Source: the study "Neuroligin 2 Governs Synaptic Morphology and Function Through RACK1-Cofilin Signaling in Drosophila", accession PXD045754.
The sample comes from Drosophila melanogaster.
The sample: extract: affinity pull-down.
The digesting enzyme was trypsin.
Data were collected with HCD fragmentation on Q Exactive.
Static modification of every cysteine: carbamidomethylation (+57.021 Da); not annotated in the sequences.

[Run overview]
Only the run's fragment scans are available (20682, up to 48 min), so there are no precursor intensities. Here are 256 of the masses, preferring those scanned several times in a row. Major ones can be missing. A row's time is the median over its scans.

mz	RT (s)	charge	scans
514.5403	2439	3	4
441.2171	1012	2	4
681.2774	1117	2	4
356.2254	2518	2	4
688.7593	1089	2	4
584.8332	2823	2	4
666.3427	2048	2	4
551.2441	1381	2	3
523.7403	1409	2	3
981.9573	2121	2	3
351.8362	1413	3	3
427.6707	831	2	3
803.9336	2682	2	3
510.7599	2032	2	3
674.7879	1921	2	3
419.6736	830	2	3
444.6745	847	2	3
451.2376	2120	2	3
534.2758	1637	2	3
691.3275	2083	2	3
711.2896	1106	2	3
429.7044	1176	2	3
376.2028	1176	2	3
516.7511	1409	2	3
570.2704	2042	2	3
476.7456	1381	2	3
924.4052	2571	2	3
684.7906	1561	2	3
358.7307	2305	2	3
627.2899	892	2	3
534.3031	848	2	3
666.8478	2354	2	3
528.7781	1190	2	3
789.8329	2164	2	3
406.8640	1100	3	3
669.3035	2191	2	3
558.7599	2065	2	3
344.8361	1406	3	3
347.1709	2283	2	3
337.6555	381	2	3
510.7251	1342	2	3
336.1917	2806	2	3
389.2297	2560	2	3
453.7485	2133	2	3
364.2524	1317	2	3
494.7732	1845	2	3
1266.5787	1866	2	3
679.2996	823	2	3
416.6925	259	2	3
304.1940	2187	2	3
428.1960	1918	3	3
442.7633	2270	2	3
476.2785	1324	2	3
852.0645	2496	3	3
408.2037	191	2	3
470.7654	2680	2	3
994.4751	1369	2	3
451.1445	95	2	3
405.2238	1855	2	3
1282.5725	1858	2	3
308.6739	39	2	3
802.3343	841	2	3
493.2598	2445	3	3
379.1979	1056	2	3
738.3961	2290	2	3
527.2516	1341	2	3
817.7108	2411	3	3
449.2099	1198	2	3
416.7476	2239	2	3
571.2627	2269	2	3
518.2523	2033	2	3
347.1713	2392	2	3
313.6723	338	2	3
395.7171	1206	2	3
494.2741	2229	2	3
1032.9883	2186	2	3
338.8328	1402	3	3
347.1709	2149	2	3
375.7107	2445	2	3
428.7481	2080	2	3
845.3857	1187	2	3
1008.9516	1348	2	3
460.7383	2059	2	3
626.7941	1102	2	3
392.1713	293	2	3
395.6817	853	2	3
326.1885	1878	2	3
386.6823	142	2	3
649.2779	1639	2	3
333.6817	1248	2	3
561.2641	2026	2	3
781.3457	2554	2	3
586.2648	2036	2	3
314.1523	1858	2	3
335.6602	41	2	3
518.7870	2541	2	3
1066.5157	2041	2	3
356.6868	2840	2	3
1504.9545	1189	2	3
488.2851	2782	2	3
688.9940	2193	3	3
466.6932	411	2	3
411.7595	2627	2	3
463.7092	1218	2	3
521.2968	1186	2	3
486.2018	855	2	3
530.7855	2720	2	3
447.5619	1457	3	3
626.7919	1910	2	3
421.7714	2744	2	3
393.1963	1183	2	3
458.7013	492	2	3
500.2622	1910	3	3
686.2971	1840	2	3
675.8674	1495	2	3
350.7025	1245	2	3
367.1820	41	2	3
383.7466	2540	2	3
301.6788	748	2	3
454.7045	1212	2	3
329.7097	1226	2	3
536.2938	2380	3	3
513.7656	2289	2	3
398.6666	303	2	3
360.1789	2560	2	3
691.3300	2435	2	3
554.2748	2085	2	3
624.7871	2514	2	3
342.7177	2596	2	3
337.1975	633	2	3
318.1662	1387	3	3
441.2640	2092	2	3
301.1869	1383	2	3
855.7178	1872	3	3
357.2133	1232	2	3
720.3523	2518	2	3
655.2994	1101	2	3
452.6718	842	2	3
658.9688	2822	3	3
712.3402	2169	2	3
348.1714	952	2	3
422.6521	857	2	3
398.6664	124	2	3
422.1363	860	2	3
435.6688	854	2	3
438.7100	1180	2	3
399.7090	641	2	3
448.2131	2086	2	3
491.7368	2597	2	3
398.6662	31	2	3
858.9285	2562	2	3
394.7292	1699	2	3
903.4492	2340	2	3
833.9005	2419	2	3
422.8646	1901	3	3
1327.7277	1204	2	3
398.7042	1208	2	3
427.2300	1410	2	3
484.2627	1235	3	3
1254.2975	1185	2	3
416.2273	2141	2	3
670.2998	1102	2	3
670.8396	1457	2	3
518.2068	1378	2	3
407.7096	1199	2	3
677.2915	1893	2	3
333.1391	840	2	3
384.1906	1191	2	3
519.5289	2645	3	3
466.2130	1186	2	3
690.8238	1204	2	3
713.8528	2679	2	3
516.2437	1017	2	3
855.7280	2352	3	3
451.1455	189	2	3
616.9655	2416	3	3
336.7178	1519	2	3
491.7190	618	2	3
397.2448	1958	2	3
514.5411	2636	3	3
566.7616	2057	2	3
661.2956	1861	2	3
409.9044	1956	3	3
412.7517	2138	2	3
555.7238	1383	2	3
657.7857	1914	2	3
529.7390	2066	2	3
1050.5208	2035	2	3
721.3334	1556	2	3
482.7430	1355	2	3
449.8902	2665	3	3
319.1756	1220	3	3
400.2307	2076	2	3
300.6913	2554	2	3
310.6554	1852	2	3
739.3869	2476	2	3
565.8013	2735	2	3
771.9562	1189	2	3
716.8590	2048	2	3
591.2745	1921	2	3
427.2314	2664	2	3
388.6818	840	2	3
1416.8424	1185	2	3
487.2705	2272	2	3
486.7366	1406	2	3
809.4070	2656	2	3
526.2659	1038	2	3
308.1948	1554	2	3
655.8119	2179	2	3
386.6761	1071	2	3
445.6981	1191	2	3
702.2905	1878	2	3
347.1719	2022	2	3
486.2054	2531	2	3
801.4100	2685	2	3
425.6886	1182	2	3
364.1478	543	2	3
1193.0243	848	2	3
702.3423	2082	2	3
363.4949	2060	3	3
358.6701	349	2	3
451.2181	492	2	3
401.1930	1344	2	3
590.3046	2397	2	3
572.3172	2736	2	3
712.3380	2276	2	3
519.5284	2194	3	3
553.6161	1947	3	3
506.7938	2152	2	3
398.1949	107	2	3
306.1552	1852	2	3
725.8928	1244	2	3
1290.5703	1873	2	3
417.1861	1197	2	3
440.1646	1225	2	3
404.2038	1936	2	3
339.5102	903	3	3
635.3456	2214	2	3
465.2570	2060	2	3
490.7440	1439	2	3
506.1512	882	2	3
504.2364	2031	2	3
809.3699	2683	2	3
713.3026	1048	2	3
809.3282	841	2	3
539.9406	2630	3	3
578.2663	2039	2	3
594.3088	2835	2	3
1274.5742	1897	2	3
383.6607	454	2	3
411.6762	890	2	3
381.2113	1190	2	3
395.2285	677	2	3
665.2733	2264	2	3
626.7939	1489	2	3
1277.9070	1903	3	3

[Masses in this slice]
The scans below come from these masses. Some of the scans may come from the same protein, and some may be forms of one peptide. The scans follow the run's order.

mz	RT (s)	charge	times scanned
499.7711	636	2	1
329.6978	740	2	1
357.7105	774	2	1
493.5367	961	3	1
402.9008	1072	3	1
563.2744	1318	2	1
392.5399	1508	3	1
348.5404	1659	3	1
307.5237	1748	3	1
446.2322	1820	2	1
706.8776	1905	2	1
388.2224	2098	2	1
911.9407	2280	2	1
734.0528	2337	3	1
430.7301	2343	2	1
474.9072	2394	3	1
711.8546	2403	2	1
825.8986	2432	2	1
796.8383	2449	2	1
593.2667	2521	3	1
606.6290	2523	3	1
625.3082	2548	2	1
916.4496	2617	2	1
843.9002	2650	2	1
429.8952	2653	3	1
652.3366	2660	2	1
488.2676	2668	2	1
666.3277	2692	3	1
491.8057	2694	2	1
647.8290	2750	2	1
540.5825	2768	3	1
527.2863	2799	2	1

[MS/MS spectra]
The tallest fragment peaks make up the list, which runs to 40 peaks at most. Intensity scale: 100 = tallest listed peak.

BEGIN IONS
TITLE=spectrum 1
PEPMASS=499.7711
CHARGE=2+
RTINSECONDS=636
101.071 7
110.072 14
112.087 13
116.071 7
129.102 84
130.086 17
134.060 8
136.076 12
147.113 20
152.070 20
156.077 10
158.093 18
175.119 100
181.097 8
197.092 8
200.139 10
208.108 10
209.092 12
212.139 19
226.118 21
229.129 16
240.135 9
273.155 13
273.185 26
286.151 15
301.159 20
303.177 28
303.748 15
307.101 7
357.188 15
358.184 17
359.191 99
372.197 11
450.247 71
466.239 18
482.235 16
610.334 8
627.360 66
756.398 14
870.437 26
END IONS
Peptide call: KNEPINQR (99%)
Protein: FI04003p (CG1371-RA, B9EQR0)
Fragment assignments: 101.071 imm. Q, 112.087 imm. R-NH3, 158.093 y1-NH3, 175.119 y1, 226.118 b2-NH3, 286.151 y2-NH3, 303.177 y2, 610.334 y5-NH3, 627.360 y5, 756.398 y6, 870.437 y7

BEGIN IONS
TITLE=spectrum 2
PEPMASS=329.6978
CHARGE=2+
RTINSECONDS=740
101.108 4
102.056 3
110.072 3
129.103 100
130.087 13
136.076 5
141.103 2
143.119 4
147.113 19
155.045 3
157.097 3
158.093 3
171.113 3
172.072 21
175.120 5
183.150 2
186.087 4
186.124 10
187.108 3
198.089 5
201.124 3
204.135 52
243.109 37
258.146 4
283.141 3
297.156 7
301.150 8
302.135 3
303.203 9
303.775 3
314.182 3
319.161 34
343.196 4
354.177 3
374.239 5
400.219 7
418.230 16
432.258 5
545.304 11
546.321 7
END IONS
Peptide call: IGNAVGK (99%)
Protein: ATP-citrate synthase (Q6AWP8)
Fragment assignments: 101.108 imm. K, 129.103 y1-H2O, 130.087 y1-NH3, 143.119 a2, 147.113 y1, 171.113 b2, 186.124 y2-H2O, 187.108 y2-NH3, 204.135 y2, 243.109 internal GNA, 303.203 y3, 374.239 y4, 545.304 y6

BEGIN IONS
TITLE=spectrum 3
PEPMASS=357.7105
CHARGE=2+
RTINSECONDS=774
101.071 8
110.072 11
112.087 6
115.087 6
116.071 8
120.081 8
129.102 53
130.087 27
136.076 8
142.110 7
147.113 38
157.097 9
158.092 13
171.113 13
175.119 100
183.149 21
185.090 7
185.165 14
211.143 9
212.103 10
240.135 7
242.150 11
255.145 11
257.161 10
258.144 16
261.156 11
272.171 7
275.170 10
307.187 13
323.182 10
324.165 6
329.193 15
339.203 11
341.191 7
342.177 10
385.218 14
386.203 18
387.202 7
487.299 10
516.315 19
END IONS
Peptide call: no confident match

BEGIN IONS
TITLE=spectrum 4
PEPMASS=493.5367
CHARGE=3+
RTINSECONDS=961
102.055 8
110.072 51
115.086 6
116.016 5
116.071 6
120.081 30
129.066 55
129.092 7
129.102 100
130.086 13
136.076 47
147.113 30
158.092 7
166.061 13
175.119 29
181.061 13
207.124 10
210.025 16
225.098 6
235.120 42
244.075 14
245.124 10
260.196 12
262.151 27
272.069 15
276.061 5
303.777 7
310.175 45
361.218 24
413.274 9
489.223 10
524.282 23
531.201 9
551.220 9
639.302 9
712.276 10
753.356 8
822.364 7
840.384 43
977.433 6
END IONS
Peptide call: ECDPHSNDYVSR (99%)
Protein: Eukaryotic translation initiation factor 3 subunit C (eIF3c, A1ZAX1)
Fragment assignments: 102.055 a1, 110.072 imm. H, 136.076 imm. Y, 158.092 y1-NH3, 175.119 y1, 207.124 internal PH-CO, 225.098 internal HS, 235.120 internal PH, 245.124 y2-NH3, 262.151 y2, 272.069 b2-H2O, 361.218 y3, 489.223 y8++, 524.282 y4, 551.220 internal PHSND, 639.302 y5, 753.356 y6, 822.364 y7-H2O, 840.384 y7, 977.433 y8

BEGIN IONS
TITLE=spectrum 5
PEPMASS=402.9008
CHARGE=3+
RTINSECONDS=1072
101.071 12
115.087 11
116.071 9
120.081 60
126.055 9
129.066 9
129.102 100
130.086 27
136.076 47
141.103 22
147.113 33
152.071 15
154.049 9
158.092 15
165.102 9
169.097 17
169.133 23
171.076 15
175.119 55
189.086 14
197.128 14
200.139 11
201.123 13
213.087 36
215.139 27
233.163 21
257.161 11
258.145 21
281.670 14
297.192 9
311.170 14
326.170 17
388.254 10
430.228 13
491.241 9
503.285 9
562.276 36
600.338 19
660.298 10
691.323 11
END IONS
Peptide call: PAKPVNPDLQK (99%)
Protein: Acyl-coenzyme A oxidase 1 (Acox1, Q7KML2)
Fragment assignments: 101.071 imm. Q, 129.102 y1-H2O, 130.086 y1-NH3, 141.103 a2, 147.113 y1, 169.097 b2, 257.161 y2-H2O, 258.145 y2-NH3, 297.192 b3, 388.254 y3, 503.285 y4, 600.338 y5

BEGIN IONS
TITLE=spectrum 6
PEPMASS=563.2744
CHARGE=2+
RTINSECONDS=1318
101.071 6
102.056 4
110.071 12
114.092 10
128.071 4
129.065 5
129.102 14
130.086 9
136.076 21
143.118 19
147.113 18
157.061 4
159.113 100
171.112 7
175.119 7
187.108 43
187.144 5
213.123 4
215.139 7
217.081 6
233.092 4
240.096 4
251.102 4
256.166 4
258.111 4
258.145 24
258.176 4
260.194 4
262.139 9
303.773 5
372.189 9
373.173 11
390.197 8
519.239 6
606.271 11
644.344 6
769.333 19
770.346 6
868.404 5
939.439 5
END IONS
Peptide call: SVAVYSEQDK (99%)
Protein: Pyruvate carboxylase (Pcb, Q0E9E2)
Fragment assignments: 101.071 imm. Q, 102.056 imm. E, 129.102 y1-H2O, 130.086 y1-NH3, 136.076 imm. Y, 143.118 internal VA-CO, 147.113 y1, 159.113 a2, 171.112 internal VA, 187.108 b2, 217.081 internal SE, 233.092 internal YS-H2O, 251.102 internal YS, 258.145 b3, 262.139 y2, 372.189 y3-H2O, 373.173 y3-NH3, 390.197 y3, 519.239 y4, 606.271 y5, 769.333 y6, 868.404 y7, 939.439 y8

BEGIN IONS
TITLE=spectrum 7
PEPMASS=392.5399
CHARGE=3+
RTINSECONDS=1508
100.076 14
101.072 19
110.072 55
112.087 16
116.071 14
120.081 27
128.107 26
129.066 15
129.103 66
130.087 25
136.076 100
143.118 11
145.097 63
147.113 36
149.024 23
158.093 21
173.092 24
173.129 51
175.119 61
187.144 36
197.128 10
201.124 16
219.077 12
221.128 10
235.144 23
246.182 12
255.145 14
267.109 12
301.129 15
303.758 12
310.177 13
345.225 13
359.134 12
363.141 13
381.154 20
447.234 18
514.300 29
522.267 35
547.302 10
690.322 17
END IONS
Peptide call: VTATLNEHYK (99%)
Protein: FI04003p (CG1371-RA, B9EQR0)
Fragment assignments: 110.072 imm. H, 129.103 y1-H2O, 130.087 y1-NH3, 136.076 imm. Y, 147.113 y1, 173.129 a2, 201.124 b2, 310.177 y2, 363.141 internal NEH-H2O, 381.154 internal NEH, 447.234 y3, 690.322 y5

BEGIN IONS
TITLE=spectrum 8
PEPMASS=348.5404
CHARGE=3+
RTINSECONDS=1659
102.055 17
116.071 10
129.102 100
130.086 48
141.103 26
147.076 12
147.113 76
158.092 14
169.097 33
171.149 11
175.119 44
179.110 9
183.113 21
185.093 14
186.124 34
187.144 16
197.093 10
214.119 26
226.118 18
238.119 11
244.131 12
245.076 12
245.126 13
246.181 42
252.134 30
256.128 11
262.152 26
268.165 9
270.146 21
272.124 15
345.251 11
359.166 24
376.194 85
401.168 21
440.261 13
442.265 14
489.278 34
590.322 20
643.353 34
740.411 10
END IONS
Peptide call: LKDEVNVVK (99%)
Protein: Eukaryotic translation initiation factor 3 subunit C (eIF3c, A1ZAX1)
Fragment assignments: 102.055 imm. E, 129.102 y1-H2O, 130.086 y1-NH3, 147.113 y1, 179.110 b3++, 246.181 y2, 345.251 y3, 442.265 y4-NH3

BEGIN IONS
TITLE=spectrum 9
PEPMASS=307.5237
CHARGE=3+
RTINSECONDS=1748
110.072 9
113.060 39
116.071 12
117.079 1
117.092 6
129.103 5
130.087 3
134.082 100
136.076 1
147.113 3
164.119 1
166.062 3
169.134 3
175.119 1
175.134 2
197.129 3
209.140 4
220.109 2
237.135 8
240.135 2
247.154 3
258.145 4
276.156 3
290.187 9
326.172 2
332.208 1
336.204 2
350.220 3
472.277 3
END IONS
Peptide call: IVHVPVEK (90%)
Protein: RH73259p (Vajk1, Q9V3G8)
Fragment assignments: 110.072 imm. H, 129.103 y1-H2O, 130.087 y1-NH3, 147.113 y1, 258.145 y2-H2O, 276.156 y2, 332.208 b3-H2O, 350.220 b3, 472.277 y4

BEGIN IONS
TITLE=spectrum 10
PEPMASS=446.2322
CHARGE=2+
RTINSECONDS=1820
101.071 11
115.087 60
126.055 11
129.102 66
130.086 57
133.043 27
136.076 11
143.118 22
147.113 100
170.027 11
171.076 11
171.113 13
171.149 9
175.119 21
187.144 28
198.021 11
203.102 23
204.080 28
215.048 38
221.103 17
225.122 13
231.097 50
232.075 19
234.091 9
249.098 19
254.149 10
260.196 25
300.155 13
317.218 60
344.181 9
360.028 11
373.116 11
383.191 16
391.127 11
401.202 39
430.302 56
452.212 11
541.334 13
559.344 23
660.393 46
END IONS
Peptide call: ACTELGIK (99%)
Protein: Pyruvate carboxylase (Pcb, Q0E9E2)
Fragment assignments: 129.102 y1-H2O, 130.086 y1-NH3, 133.043 imm. C(cam), 143.118 internal LG-CO, 147.113 y1, 171.113 internal LG, 203.102 internal TE-CO, 204.080 a2, 231.097 internal TE, 232.075 b2, 260.196 y2, 300.155 internal ELG, 317.218 y3, 344.181 internal TEL, 373.116 internal CTE-H2O, 391.127 internal CTE, 401.202 internal TELG, 430.302 y4, 541.334 y5-H2O, 559.344 y5, 660.393 y6

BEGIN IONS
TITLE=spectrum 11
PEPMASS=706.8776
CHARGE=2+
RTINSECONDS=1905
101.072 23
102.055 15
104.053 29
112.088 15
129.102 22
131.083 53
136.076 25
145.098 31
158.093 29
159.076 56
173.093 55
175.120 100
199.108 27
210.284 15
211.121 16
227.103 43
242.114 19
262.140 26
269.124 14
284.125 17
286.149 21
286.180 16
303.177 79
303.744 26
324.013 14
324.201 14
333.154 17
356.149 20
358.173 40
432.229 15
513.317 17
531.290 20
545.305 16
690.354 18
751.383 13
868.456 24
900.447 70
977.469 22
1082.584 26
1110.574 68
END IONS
Peptide call: TALARPEELEQR (99%)
Protein: NADH dehydrogenase [ubiquinone] iron-sulfur protein 4, mitochondrial (ND-18, Q9VWI0)
Fragment assignments: 101.072 imm. Q, 102.055 imm. E, 112.088 imm. R-NH3, 145.098 a2, 158.093 y1-NH3, 173.093 b2, 175.120 y1, 199.108 internal PE-CO, 227.103 internal PE, 286.149 y2-NH3, 286.180 b3, 303.177 y2, 356.149 internal PEE, 513.317 b5, 545.305 y4, 868.456 b8, 900.447 y7, 1082.584 a10, 1110.574 b10

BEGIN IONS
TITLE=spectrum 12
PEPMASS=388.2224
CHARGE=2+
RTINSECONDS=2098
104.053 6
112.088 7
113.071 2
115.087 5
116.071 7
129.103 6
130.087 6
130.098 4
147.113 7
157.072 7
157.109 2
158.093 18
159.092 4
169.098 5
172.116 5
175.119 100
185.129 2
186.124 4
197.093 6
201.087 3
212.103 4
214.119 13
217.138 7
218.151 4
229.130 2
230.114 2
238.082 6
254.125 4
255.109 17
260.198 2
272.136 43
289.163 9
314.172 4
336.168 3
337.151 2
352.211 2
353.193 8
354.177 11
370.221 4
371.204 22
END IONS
Peptide call: MLAELAK (85%) / other (15%)
Protein: Beta-ureidopropionase (pyd3, Q6NP10)
Fragment assignments: 104.053 imm. M, 129.103 y1-H2O, 130.087 y1-NH3, 147.113 y1, 217.138 a2, 218.151 y2

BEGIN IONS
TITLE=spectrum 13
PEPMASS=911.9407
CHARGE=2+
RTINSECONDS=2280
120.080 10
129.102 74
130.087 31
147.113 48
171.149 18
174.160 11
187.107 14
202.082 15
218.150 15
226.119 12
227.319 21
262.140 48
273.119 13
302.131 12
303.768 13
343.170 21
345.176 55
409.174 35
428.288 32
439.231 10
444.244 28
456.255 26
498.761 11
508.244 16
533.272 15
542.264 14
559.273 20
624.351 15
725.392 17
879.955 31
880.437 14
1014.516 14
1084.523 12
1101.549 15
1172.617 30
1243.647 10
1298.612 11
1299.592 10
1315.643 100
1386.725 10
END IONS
Peptide call: RGELPATTSTSVDVM(ox)DK (90%)
Protein: Eukaryotic translation initiation factor 3 subunit C (eIF3c, A1ZAX1)
Fragment assignments: 129.102 y1-H2O, 130.087 y1-NH3, 147.113 y1, 187.107 internal SV, 262.140 y2, 343.170 b3, 345.176 y3-CH4SO, 409.174 y3, 439.231 b4-NH3, 444.244 y4-CH4SO, 456.255 b4, 498.761 b10-H2O++, 508.244 y4, 559.273 y5-CH4SO, 624.351 b6, 725.392 b7, 1014.516 b10, 1084.523 b11-NH3, 1101.549 b11, 1298.612 b13-NH3, 1315.643 b13

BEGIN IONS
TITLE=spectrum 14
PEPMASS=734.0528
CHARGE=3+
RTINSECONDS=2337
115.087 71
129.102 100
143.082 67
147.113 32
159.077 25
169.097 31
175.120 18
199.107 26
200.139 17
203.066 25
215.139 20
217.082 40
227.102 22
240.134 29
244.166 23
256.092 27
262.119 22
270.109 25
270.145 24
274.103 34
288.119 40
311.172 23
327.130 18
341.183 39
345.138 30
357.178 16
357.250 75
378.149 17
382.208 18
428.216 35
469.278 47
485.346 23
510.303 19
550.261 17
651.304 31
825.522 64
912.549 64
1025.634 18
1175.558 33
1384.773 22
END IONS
Peptide call: AASDASEALGSGSALSPTAAKPIK (90%)
Protein: ATP-citrate synthase (Q6AWP8)
Fragment assignments: 115.087 a2, 129.102 y1-H2O, 143.082 b2, 147.113 y1, 256.092 internal ASD-H2O, 270.109 internal ASE-H2O, 270.145 internal PTA, 274.103 internal ASD, 288.119 internal ASE, 327.130 b4-H2O, 341.183 internal PTAA, 345.138 b4, 357.178 internal SPTA, 357.250 y3, 469.278 internal PTAAK, 485.346 y4, 825.522 y8, 912.549 y9, 1025.634 y10, 1384.773 y15

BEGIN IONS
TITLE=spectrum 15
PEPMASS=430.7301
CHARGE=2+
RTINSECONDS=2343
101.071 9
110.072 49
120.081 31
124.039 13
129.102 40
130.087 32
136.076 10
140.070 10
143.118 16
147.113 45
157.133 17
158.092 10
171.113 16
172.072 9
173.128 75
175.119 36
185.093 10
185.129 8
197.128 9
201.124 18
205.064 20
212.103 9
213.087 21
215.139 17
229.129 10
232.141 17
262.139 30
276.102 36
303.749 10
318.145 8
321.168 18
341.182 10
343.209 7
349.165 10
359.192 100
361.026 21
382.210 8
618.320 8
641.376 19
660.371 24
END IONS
Peptide call: LGM(ox)AIPDK (99%)
Protein: 1,4-alpha-glucan branching enzyme (AGBE-RA, U3NIM6)
Fragment assignments: 129.102 y1-H2O, 130.087 y1-NH3, 143.118 a2, 147.113 y1, 171.113 b2, 262.139 y2, 276.102 internal GM(ox)A, 318.145 b3, 341.182 y3-H2O, 359.192 y3

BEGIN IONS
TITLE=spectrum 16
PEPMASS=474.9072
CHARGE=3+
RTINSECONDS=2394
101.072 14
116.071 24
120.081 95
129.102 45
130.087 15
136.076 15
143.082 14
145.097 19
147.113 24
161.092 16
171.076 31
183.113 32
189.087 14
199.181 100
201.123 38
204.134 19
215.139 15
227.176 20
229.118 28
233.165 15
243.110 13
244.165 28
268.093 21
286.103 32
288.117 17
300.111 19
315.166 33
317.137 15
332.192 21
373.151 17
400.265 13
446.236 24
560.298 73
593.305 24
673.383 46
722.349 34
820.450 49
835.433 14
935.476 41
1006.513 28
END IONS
Peptide call: LDSTADFICRPK (99%)
Protein: ATP-citrate synthase (Q6AWP8)
Fragment assignments: 120.081 imm. F, 129.102 y1-H2O, 130.087 y1-NH3, 147.113 y1, 161.092 internal ST-CO, 171.076 internal ST-H2O, 189.087 internal ST, 201.123 a2, 229.118 b2, 244.165 y2, 288.117 internal TAD, 317.137 internal CR, 400.265 y3, 560.298 y4, 673.383 y5, 820.450 y6, 935.476 y7, 1006.513 y8

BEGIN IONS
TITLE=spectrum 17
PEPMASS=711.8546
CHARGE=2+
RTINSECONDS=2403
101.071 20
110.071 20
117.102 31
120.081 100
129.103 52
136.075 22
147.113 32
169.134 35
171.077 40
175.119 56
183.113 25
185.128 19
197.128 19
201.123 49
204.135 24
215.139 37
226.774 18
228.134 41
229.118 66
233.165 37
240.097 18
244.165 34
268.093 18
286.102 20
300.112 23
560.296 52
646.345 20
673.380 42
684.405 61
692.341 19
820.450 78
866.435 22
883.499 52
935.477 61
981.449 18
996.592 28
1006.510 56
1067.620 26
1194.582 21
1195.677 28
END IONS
The same neutral mass as scan 16, in a different charge state and at about the same time. Recurring here: scan 16's b2, y1, y2, y4, y5, y6, y7 and y8.
Peptide call: LDSTADFICRPK (99%)
Protein: ATP-citrate synthase (Q6AWP8)
Fragment assignments: 120.081 imm. F, 129.103 y1-H2O, 147.113 y1, 201.123 a2, 229.118 b2, 244.165 y2, 560.296 y4, 673.380 y5, 820.450 y6, 935.477 y7, 1006.510 y8, 1194.582 y10
Probable second peptide in the scan: VQQALAQPAVLER, charge 2, m/z 711.91; its peaks: 175.119 y1, 228.134 b2, 684.405 y6, 883.499 y8, 1067.620 y10, 1195.677 y11

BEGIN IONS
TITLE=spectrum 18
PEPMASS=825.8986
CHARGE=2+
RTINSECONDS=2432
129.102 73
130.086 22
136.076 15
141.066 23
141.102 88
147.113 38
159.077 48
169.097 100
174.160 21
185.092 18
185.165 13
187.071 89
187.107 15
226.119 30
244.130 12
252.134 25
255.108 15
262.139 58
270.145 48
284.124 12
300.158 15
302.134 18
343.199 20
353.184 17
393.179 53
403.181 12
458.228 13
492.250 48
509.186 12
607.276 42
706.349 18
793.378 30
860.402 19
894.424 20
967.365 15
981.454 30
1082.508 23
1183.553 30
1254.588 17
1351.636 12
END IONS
Peptide call: GELPATTSTSVDVMDK (99%)
Protein: Eukaryotic translation initiation factor 3 subunit C (eIF3c, A1ZAX1)
Fragment assignments: 129.102 y1-H2O, 130.086 y1-NH3, 141.102 internal PA-CO, 147.113 y1, 159.077 a2, 169.097 internal PA, 187.071 b2, 187.107 internal SV, 244.130 y2-H2O, 252.134 internal PAT-H2O, 262.139 y2, 270.145 internal PAT, 284.124 internal SVD-H2O, 300.158 b3, 302.134 internal SVD, 393.179 y3, 403.181 internal TSVD, 458.228 internal PATTS, 492.250 y4, 607.276 y5, 706.349 y6, 793.378 y7, 894.424 y8, 981.454 y9, 1082.508 y10, 1183.553 y11, 1254.588 y12, 1351.636 y13

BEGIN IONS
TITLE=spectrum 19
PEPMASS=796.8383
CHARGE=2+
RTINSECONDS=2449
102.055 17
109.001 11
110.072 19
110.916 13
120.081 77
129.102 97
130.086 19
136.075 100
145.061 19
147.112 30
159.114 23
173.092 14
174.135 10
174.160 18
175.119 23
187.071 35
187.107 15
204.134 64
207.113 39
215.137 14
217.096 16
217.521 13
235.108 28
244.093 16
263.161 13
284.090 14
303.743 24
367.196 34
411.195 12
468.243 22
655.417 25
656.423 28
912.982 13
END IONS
Peptide call: not identified

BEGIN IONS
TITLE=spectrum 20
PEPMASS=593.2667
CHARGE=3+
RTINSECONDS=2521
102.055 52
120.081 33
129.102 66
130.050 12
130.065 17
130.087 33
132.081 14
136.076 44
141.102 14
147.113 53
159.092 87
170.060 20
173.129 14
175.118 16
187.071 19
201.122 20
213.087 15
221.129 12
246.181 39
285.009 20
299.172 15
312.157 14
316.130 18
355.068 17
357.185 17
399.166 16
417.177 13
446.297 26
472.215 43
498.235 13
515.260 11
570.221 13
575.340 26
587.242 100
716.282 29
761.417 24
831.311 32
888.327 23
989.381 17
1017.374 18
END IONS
Peptide call: RAEDDEDGEWETVVK (99%)
Protein: Eukaryotic translation initiation factor 3 subunit C (eIF3c, A1ZAX1)
Fragment assignments: 102.055 imm. E, 129.102 y1-H2O, 130.087 y1-NH3, 147.113 y1, 159.092 imm. W, 173.129 y3++, 187.071 internal GE, 201.122 internal TV, 246.181 y2, 316.130 internal EW, 357.185 b3, 399.166 internal WET-H2O, 417.177 internal WET, 446.297 y4, 472.215 b4, 570.221 b5-NH3, 575.340 y5, 587.242 b5, 716.282 b6, 761.417 y6, 831.311 b7, 888.327 b8, 989.381 a9, 1017.374 b9

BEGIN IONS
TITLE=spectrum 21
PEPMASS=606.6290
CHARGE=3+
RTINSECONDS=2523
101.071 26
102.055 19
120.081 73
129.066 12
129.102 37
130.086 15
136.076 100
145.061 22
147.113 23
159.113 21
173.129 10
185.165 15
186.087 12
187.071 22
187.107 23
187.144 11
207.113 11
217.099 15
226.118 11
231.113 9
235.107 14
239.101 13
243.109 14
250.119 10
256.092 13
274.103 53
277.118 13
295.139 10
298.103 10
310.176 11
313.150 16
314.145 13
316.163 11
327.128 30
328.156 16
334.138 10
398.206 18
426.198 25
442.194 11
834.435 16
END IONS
Peptide call: GANAVGYTSYPDNVVYK (90%)
Protein: Pyruvate carboxylase (Pcb, Q0E9E2)
Fragment assignments: 101.071 a2, 129.066 b2, 129.102 y1-H2O, 130.086 y1-NH3, 136.076 imm. Y, 147.113 y1, 243.109 b3, 310.176 y2, 314.145 b4, 327.128 internal PDN, 426.198 internal PDNV, 834.435 y7

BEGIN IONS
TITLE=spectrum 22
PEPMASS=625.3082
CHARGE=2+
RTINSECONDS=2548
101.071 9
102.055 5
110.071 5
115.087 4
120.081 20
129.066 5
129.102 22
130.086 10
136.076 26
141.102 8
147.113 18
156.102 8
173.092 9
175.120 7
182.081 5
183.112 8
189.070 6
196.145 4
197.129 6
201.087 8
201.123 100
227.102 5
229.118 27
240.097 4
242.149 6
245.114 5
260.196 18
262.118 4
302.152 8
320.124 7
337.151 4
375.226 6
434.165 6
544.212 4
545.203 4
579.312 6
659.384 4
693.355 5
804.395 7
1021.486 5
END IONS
Peptide call: DIAEQNGFDIK (99%)
Protein: Beta-ureidopropionase (pyd3, Q6NP10)
Fragment assignments: 101.071 imm. Q, 102.055 imm. E, 120.081 imm. F, 129.102 y1-H2O, 130.086 y1-NH3, 147.113 y1, 173.092 internal AE-CO, 201.087 internal AE, 201.123 a2, 229.118 b2, 260.196 y2, 320.124 internal GFD, 375.226 y3, 434.165 internal NGFD, 579.312 y5, 693.355 y6, 1021.486 y9

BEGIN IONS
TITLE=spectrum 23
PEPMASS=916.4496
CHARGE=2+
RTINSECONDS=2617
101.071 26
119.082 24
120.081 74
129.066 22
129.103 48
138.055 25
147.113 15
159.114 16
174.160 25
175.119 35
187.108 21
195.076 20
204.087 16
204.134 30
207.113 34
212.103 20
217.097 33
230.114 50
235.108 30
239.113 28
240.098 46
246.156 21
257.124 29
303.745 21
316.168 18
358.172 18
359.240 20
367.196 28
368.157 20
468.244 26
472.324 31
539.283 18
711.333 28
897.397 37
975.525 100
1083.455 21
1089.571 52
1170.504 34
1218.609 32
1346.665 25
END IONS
Peptide call: TQQQQENPYNEIIAR (99%)
Protein: Large ribosomal subunit protein uL10m (mRpL10, Q9VPL3)
Fragment assignments: 101.071 imm. Q, 175.119 y1, 212.103 b2-H2O, 230.114 b2, 246.156 y2, 358.172 b3, 359.240 y3, 472.324 y4, 975.525 y8, 1089.571 y9, 1218.609 y10, 1346.665 y11

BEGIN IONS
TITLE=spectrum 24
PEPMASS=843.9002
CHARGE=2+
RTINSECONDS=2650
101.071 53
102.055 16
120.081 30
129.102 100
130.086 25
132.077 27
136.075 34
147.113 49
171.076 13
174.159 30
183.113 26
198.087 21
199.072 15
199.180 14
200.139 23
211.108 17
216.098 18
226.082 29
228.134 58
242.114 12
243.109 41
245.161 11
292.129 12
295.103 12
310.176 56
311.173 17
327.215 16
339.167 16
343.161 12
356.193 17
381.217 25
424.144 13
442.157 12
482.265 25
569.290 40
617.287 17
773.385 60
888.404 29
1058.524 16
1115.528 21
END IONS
Peptide call: INQSEGGLDGFSTAYK (99%)
Protein: 1,4-alpha-glucan branching enzyme (AGBE-RA, U3NIM6)
Fragment assignments: 101.071 imm. Q, 102.055 imm. E, 120.081 imm. F, 129.102 y1-H2O, 130.086 y1-NH3, 136.075 imm. Y, 147.113 y1, 198.087 internal QS-H2O, 200.139 a2, 211.108 b2-NH3, 216.098 internal QS, 228.134 b2, 243.109 internal NQ, 292.129 internal GFS, 310.176 y2, 339.167 b3-NH3, 343.161 internal GGLD, 356.193 b3, 381.217 y3, 482.265 y4, 569.290 y5, 773.385 y7, 888.404 y8, 1058.524 y10, 1115.528 y11

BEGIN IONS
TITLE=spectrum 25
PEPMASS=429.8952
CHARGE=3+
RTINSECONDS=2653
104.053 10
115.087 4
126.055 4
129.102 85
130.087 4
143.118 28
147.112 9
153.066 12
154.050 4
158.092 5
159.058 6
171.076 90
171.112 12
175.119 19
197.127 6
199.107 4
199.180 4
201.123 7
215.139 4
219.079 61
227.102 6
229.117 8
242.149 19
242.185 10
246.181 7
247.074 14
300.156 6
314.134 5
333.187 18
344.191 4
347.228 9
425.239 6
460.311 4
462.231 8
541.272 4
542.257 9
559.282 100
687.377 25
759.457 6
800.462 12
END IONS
Peptide call: DMAGLLKPESAR (99%)
Protein: Pyruvate carboxylase (Pcb, Q0E9E2)
Fragment assignments: 104.053 imm. M, 143.118 internal GL-CO, 158.092 y1-NH3, 171.112 internal GL, 175.119 y1, 199.107 internal PE-CO, 219.079 a2, 227.102 internal PE, 242.149 internal AGL, 242.185 internal LK, 247.074 b2, 314.134 internal PES, 333.187 y3, 344.191 y6++, 462.231 y4, 541.272 y5-H2O, 542.257 y5-NH3, 559.282 y5, 687.377 y6, 800.462 y7

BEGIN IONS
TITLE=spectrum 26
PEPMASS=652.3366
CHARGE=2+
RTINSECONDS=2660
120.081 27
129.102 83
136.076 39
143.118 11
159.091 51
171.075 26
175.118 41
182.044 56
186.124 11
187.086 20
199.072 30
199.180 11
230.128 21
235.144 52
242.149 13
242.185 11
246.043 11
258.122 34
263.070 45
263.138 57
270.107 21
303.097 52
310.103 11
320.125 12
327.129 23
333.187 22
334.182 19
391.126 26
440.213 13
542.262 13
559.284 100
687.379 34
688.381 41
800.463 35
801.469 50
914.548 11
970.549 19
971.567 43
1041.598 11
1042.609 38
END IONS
Relative to scan 25, the neutral mass is about 15.99 Da heavier. The peaks in common include scan 25's y1, y3, y5, y6 and y7. Moved by the same mass: that scan's b2 to 263.070.
Peptide call: DM(ox)AGLLKPESAR (99%)
Protein: Pyruvate carboxylase (Pcb, Q0E9E2)
Fragment assignments: 175.118 y1, 199.072 b2-CH4SO, 242.149 internal AGL, 263.070 b2, 270.107 b3-CH4SO, 327.129 b4-CH4SO, 333.187 y3, 391.126 b4, 440.213 b5-CH4SO, 542.262 y5-NH3, 559.284 y5, 687.379 y6, 800.463 y7, 970.549 y9, 1041.598 y10

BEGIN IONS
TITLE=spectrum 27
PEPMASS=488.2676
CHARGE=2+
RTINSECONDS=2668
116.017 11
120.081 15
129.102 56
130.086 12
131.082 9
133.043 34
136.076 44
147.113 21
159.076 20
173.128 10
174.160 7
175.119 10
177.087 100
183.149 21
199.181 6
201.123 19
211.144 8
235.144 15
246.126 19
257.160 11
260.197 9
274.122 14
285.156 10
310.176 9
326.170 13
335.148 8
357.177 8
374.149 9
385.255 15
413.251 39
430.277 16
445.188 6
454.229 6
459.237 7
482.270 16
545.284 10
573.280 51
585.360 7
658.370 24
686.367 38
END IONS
Peptide call: KAGGVCLLSA (99%)
Protein: Large ribosomal subunit protein uL15 (RpL27A, P41092)
Fragment assignments: 133.043 imm. C(cam), 159.076 y2-H2O, 177.087 y2, 257.160 b3, 285.156 internal AGGV, 374.149 internal GGVC, 385.255 a5, 413.251 b5, 545.284 a6, 573.280 b6, 658.370 a7, 686.367 b7

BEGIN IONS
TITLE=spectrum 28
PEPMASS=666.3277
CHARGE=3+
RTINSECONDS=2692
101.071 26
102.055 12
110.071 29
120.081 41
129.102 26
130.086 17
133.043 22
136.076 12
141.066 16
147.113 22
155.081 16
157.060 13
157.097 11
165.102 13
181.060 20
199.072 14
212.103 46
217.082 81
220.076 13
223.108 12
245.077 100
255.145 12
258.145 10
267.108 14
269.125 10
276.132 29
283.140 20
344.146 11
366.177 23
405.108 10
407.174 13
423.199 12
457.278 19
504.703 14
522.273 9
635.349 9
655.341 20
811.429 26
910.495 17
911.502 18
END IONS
Peptide call: DEVCSPGGATIVGVHELEK (90%)
Protein: Pyrroline-5-carboxylate reductase (P5cr, Q6NP47)
Fragment assignments: 102.055 imm. E, 110.071 imm. H, 129.102 y1-H2O, 130.086 y1-NH3, 133.043 imm. C(cam), 147.113 y1, 212.103 internal PGG, 217.082 a2, 245.077 b2, 258.145 y2-H2O, 283.140 internal PGGA, 344.146 b3, 366.177 internal VHE, 423.199 internal GVHE, 655.341 y5, 811.429 y7, 910.495 y8, 911.502 y8 13C

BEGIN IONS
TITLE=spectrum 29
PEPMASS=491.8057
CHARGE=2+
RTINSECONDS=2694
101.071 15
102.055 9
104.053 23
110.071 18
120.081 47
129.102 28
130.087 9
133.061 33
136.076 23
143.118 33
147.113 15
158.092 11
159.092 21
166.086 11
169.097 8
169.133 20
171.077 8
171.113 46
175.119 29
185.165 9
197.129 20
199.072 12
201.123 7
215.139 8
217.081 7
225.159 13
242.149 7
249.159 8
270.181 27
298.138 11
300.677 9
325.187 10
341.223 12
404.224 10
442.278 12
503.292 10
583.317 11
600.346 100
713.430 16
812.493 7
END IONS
Peptide call: GLVIPVQTR (99%)
Protein: SET domain-containing protein SmydA-8, isoform A (SmydA-8, O46040)
Fragment assignments: 101.071 imm. Q, 143.118 a2, 158.092 y1-NH3, 169.133 internal PV-CO, 171.113 b2, 175.119 y1, 197.129 internal PV, 270.181 b3, 300.677 y5++, 325.187 internal PVQ, 404.224 y3, 503.292 y4, 583.317 y5-NH3, 600.346 y5, 713.430 y6, 812.493 y7

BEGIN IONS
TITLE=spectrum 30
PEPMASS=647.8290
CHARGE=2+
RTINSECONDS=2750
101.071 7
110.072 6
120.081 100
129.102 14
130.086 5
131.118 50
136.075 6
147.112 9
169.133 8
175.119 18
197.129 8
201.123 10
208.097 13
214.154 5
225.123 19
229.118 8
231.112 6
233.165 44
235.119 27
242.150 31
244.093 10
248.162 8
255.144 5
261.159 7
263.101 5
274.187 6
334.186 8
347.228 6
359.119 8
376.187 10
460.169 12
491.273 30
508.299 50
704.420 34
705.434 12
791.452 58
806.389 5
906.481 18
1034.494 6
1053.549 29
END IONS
Peptide call: FIDLTDQDVTK (99%)
Protein: Acyl-coenzyme A oxidase 1 (Acox1, Q7KML2)
Fragment assignments: 101.071 imm. Q, 120.081 imm. F, 129.102 y1-H2O, 130.086 y1-NH3, 147.112 y1, 233.165 a2, 248.162 y2, 261.159 b2, 347.228 y3, 359.119 internal DQD, 376.187 b3, 460.169 internal TDQD, 806.389 y7, 1034.494 y9
Probable second peptide in the scan: LQFDSPVPHVR, charge 2, m/z 647.85; its peaks: 175.119 y1, 242.150 b2, 274.187 y2, 508.299 y4, 704.420 y6, 791.452 y7, 906.481 y8, 1053.549 y9

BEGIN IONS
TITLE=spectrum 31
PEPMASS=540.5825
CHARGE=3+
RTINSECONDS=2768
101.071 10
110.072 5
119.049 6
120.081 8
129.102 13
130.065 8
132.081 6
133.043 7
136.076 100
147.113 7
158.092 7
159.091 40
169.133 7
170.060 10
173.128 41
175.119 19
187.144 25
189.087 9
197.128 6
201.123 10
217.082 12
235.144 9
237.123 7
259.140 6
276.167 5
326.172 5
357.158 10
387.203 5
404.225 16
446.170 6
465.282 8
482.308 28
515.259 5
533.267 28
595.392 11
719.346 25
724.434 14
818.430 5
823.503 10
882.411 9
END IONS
Peptide call: TVSEYSAYWEQTR (99%)
Protein: Pyruvate carboxylase (Pcb, Q0E9E2)
Fragment assignments: 101.071 imm. Q, 136.076 imm. Y, 158.092 y1-NH3, 159.091 imm. W, 173.128 a2, 175.119 y1, 189.087 internal SE-CO, 201.123 b2, 217.082 internal SE, 259.140 y2-NH3, 276.167 y2, 387.203 y3-NH3, 404.225 y3, 515.259 y4-H2O, 533.267 y4, 719.346 y5, 882.411 y6

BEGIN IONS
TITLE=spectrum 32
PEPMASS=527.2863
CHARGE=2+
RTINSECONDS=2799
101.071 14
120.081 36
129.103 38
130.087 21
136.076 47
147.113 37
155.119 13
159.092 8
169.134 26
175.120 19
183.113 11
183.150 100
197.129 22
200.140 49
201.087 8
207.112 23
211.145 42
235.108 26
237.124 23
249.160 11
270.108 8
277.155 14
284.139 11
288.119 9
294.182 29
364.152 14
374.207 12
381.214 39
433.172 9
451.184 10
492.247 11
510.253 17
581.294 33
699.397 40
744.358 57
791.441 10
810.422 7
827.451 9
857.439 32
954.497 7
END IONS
Peptide call: VPLYAESFK (99%)
Protein: Beta-ureidopropionase (pyd3, Q6NP10)
Fragment assignments: 120.081 imm. F, 129.103 y1-H2O, 130.087 y1-NH3, 136.076 imm. Y, 147.113 y1, 169.134 a2, 183.150 internal PL-CO, 197.129 b2, 201.087 internal AE, 207.112 internal YA-CO, 211.145 internal PL, 235.108 internal YA, 270.108 internal AES-H2O, 277.155 y2-NH3, 288.119 internal AES, 294.182 y2, 364.152 internal YAE, 374.207 internal PLY, 381.214 y3, 451.184 internal YAES, 492.247 y4-H2O, 510.253 y4, 581.294 y5, 744.358 y6, 857.439 y7, 954.497 y8

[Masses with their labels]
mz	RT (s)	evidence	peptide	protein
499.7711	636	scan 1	KNEPINQR	FI04003p (B9EQR0)
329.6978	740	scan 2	IGNAVGK	ATP-citrate synthase (Q6AWP8)
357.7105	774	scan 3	no label	-
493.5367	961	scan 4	ECDPHSNDYVSR	eIF3c
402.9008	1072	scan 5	PAKPVNPDLQK	Acox1
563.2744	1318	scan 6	SVAVYSEQDK	Pcb
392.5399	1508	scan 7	VTATLNEHYK	FI04003p (B9EQR0)
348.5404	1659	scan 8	LKDEVNVVK	eIF3c
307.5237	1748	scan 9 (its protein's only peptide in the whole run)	IVHVPVEK	Vajk1 (rests on one peptide)
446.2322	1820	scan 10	ACTELGIK	Pcb
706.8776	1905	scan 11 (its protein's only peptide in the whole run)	TALARPEELEQR	ND-18 (rests on one peptide)
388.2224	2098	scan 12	MLAELAK	pyd3
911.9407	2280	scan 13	RGELPATTSTSVDVM(ox)DK	eIF3c
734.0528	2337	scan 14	AASDASEALGSGSALSPTAAKPIK	ATP-citrate synthase (Q6AWP8)
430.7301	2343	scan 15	LGM(ox)AIPDK	AGBE-RA
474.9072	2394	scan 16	LDSTADFICRPK	ATP-citrate synthase (Q6AWP8)
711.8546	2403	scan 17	LDSTADFICRPK	ATP-citrate synthase (Q6AWP8)
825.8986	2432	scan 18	GELPATTSTSVDVMDK	eIF3c
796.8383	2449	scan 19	no label	-
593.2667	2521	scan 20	RAEDDEDGEWETVVK	eIF3c
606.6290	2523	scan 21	GANAVGYTSYPDNVVYK	Pcb
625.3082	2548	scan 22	DIAEQNGFDIK	pyd3
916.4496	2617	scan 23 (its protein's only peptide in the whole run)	TQQQQENPYNEIIAR	mRpL10 (rests on one peptide)
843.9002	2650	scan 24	INQSEGGLDGFSTAYK	AGBE-RA
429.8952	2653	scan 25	DMAGLLKPESAR	Pcb
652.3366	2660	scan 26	DM(ox)AGLLKPESAR	Pcb
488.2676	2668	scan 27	KAGGVCLLSA	RpL27A
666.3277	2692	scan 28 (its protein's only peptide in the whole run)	DEVCSPGGATIVGVHELEK	P5cr (rests on one peptide)
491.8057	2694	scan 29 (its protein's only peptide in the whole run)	GLVIPVQTR	SmydA-8 (rests on one peptide)
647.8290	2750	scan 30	FIDLTDQDVTK	Acox1
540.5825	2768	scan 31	TVSEYSAYWEQTR	Pcb
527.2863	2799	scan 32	VPLYAESFK	pyd3

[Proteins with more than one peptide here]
- Scans 1 and 7: 2 peptides of FI04003p (CG1371-RA, B9EQR0). These scans cover residues 1015-1024 and 1173-1180 of its 1200 residues.
- Scans 2, 14, 16 and 17: 3 peptides of ATP-citrate synthase (Q6AWP8). These scans cover residues 95-101, 222-233 and 453-476 of its 1112 residues.
- Scans 4, 8, 13, 18 and 20: 5 peptides of Eukaryotic translation initiation factor 3 subunit C (eIF3c, A1ZAX1). These scans cover residues 273-287, 438-458 and 500-516 of its 910 residues.
- Scans 5 and 30: 2 peptides of Acyl-coenzyme A oxidase 1 (Acox1, Q7KML2). These scans cover residues 2-12 and 584-594 of its 669 residues.
- Scans 6, 10, 21, 25, 26 and 31: 5 peptides of Pyruvate carboxylase (Pcb, Q0E9E2). These scans cover residues 57-74, 664-680, 761-772 and 849-861 of its 1197 residues.
- Scans 12, 22 and 32: 3 peptides of Beta-ureidopropionase (pyd3, Q6NP10). These scans cover residues 68-78, 173-179 and 385-393 of its 408 residues.
- Scans 15 and 24: 2 peptides of 1,4-alpha-glucan branching enzyme (AGBE-RA, U3NIM6). These scans cover residues 77-92 and 459-466 of its 724 residues.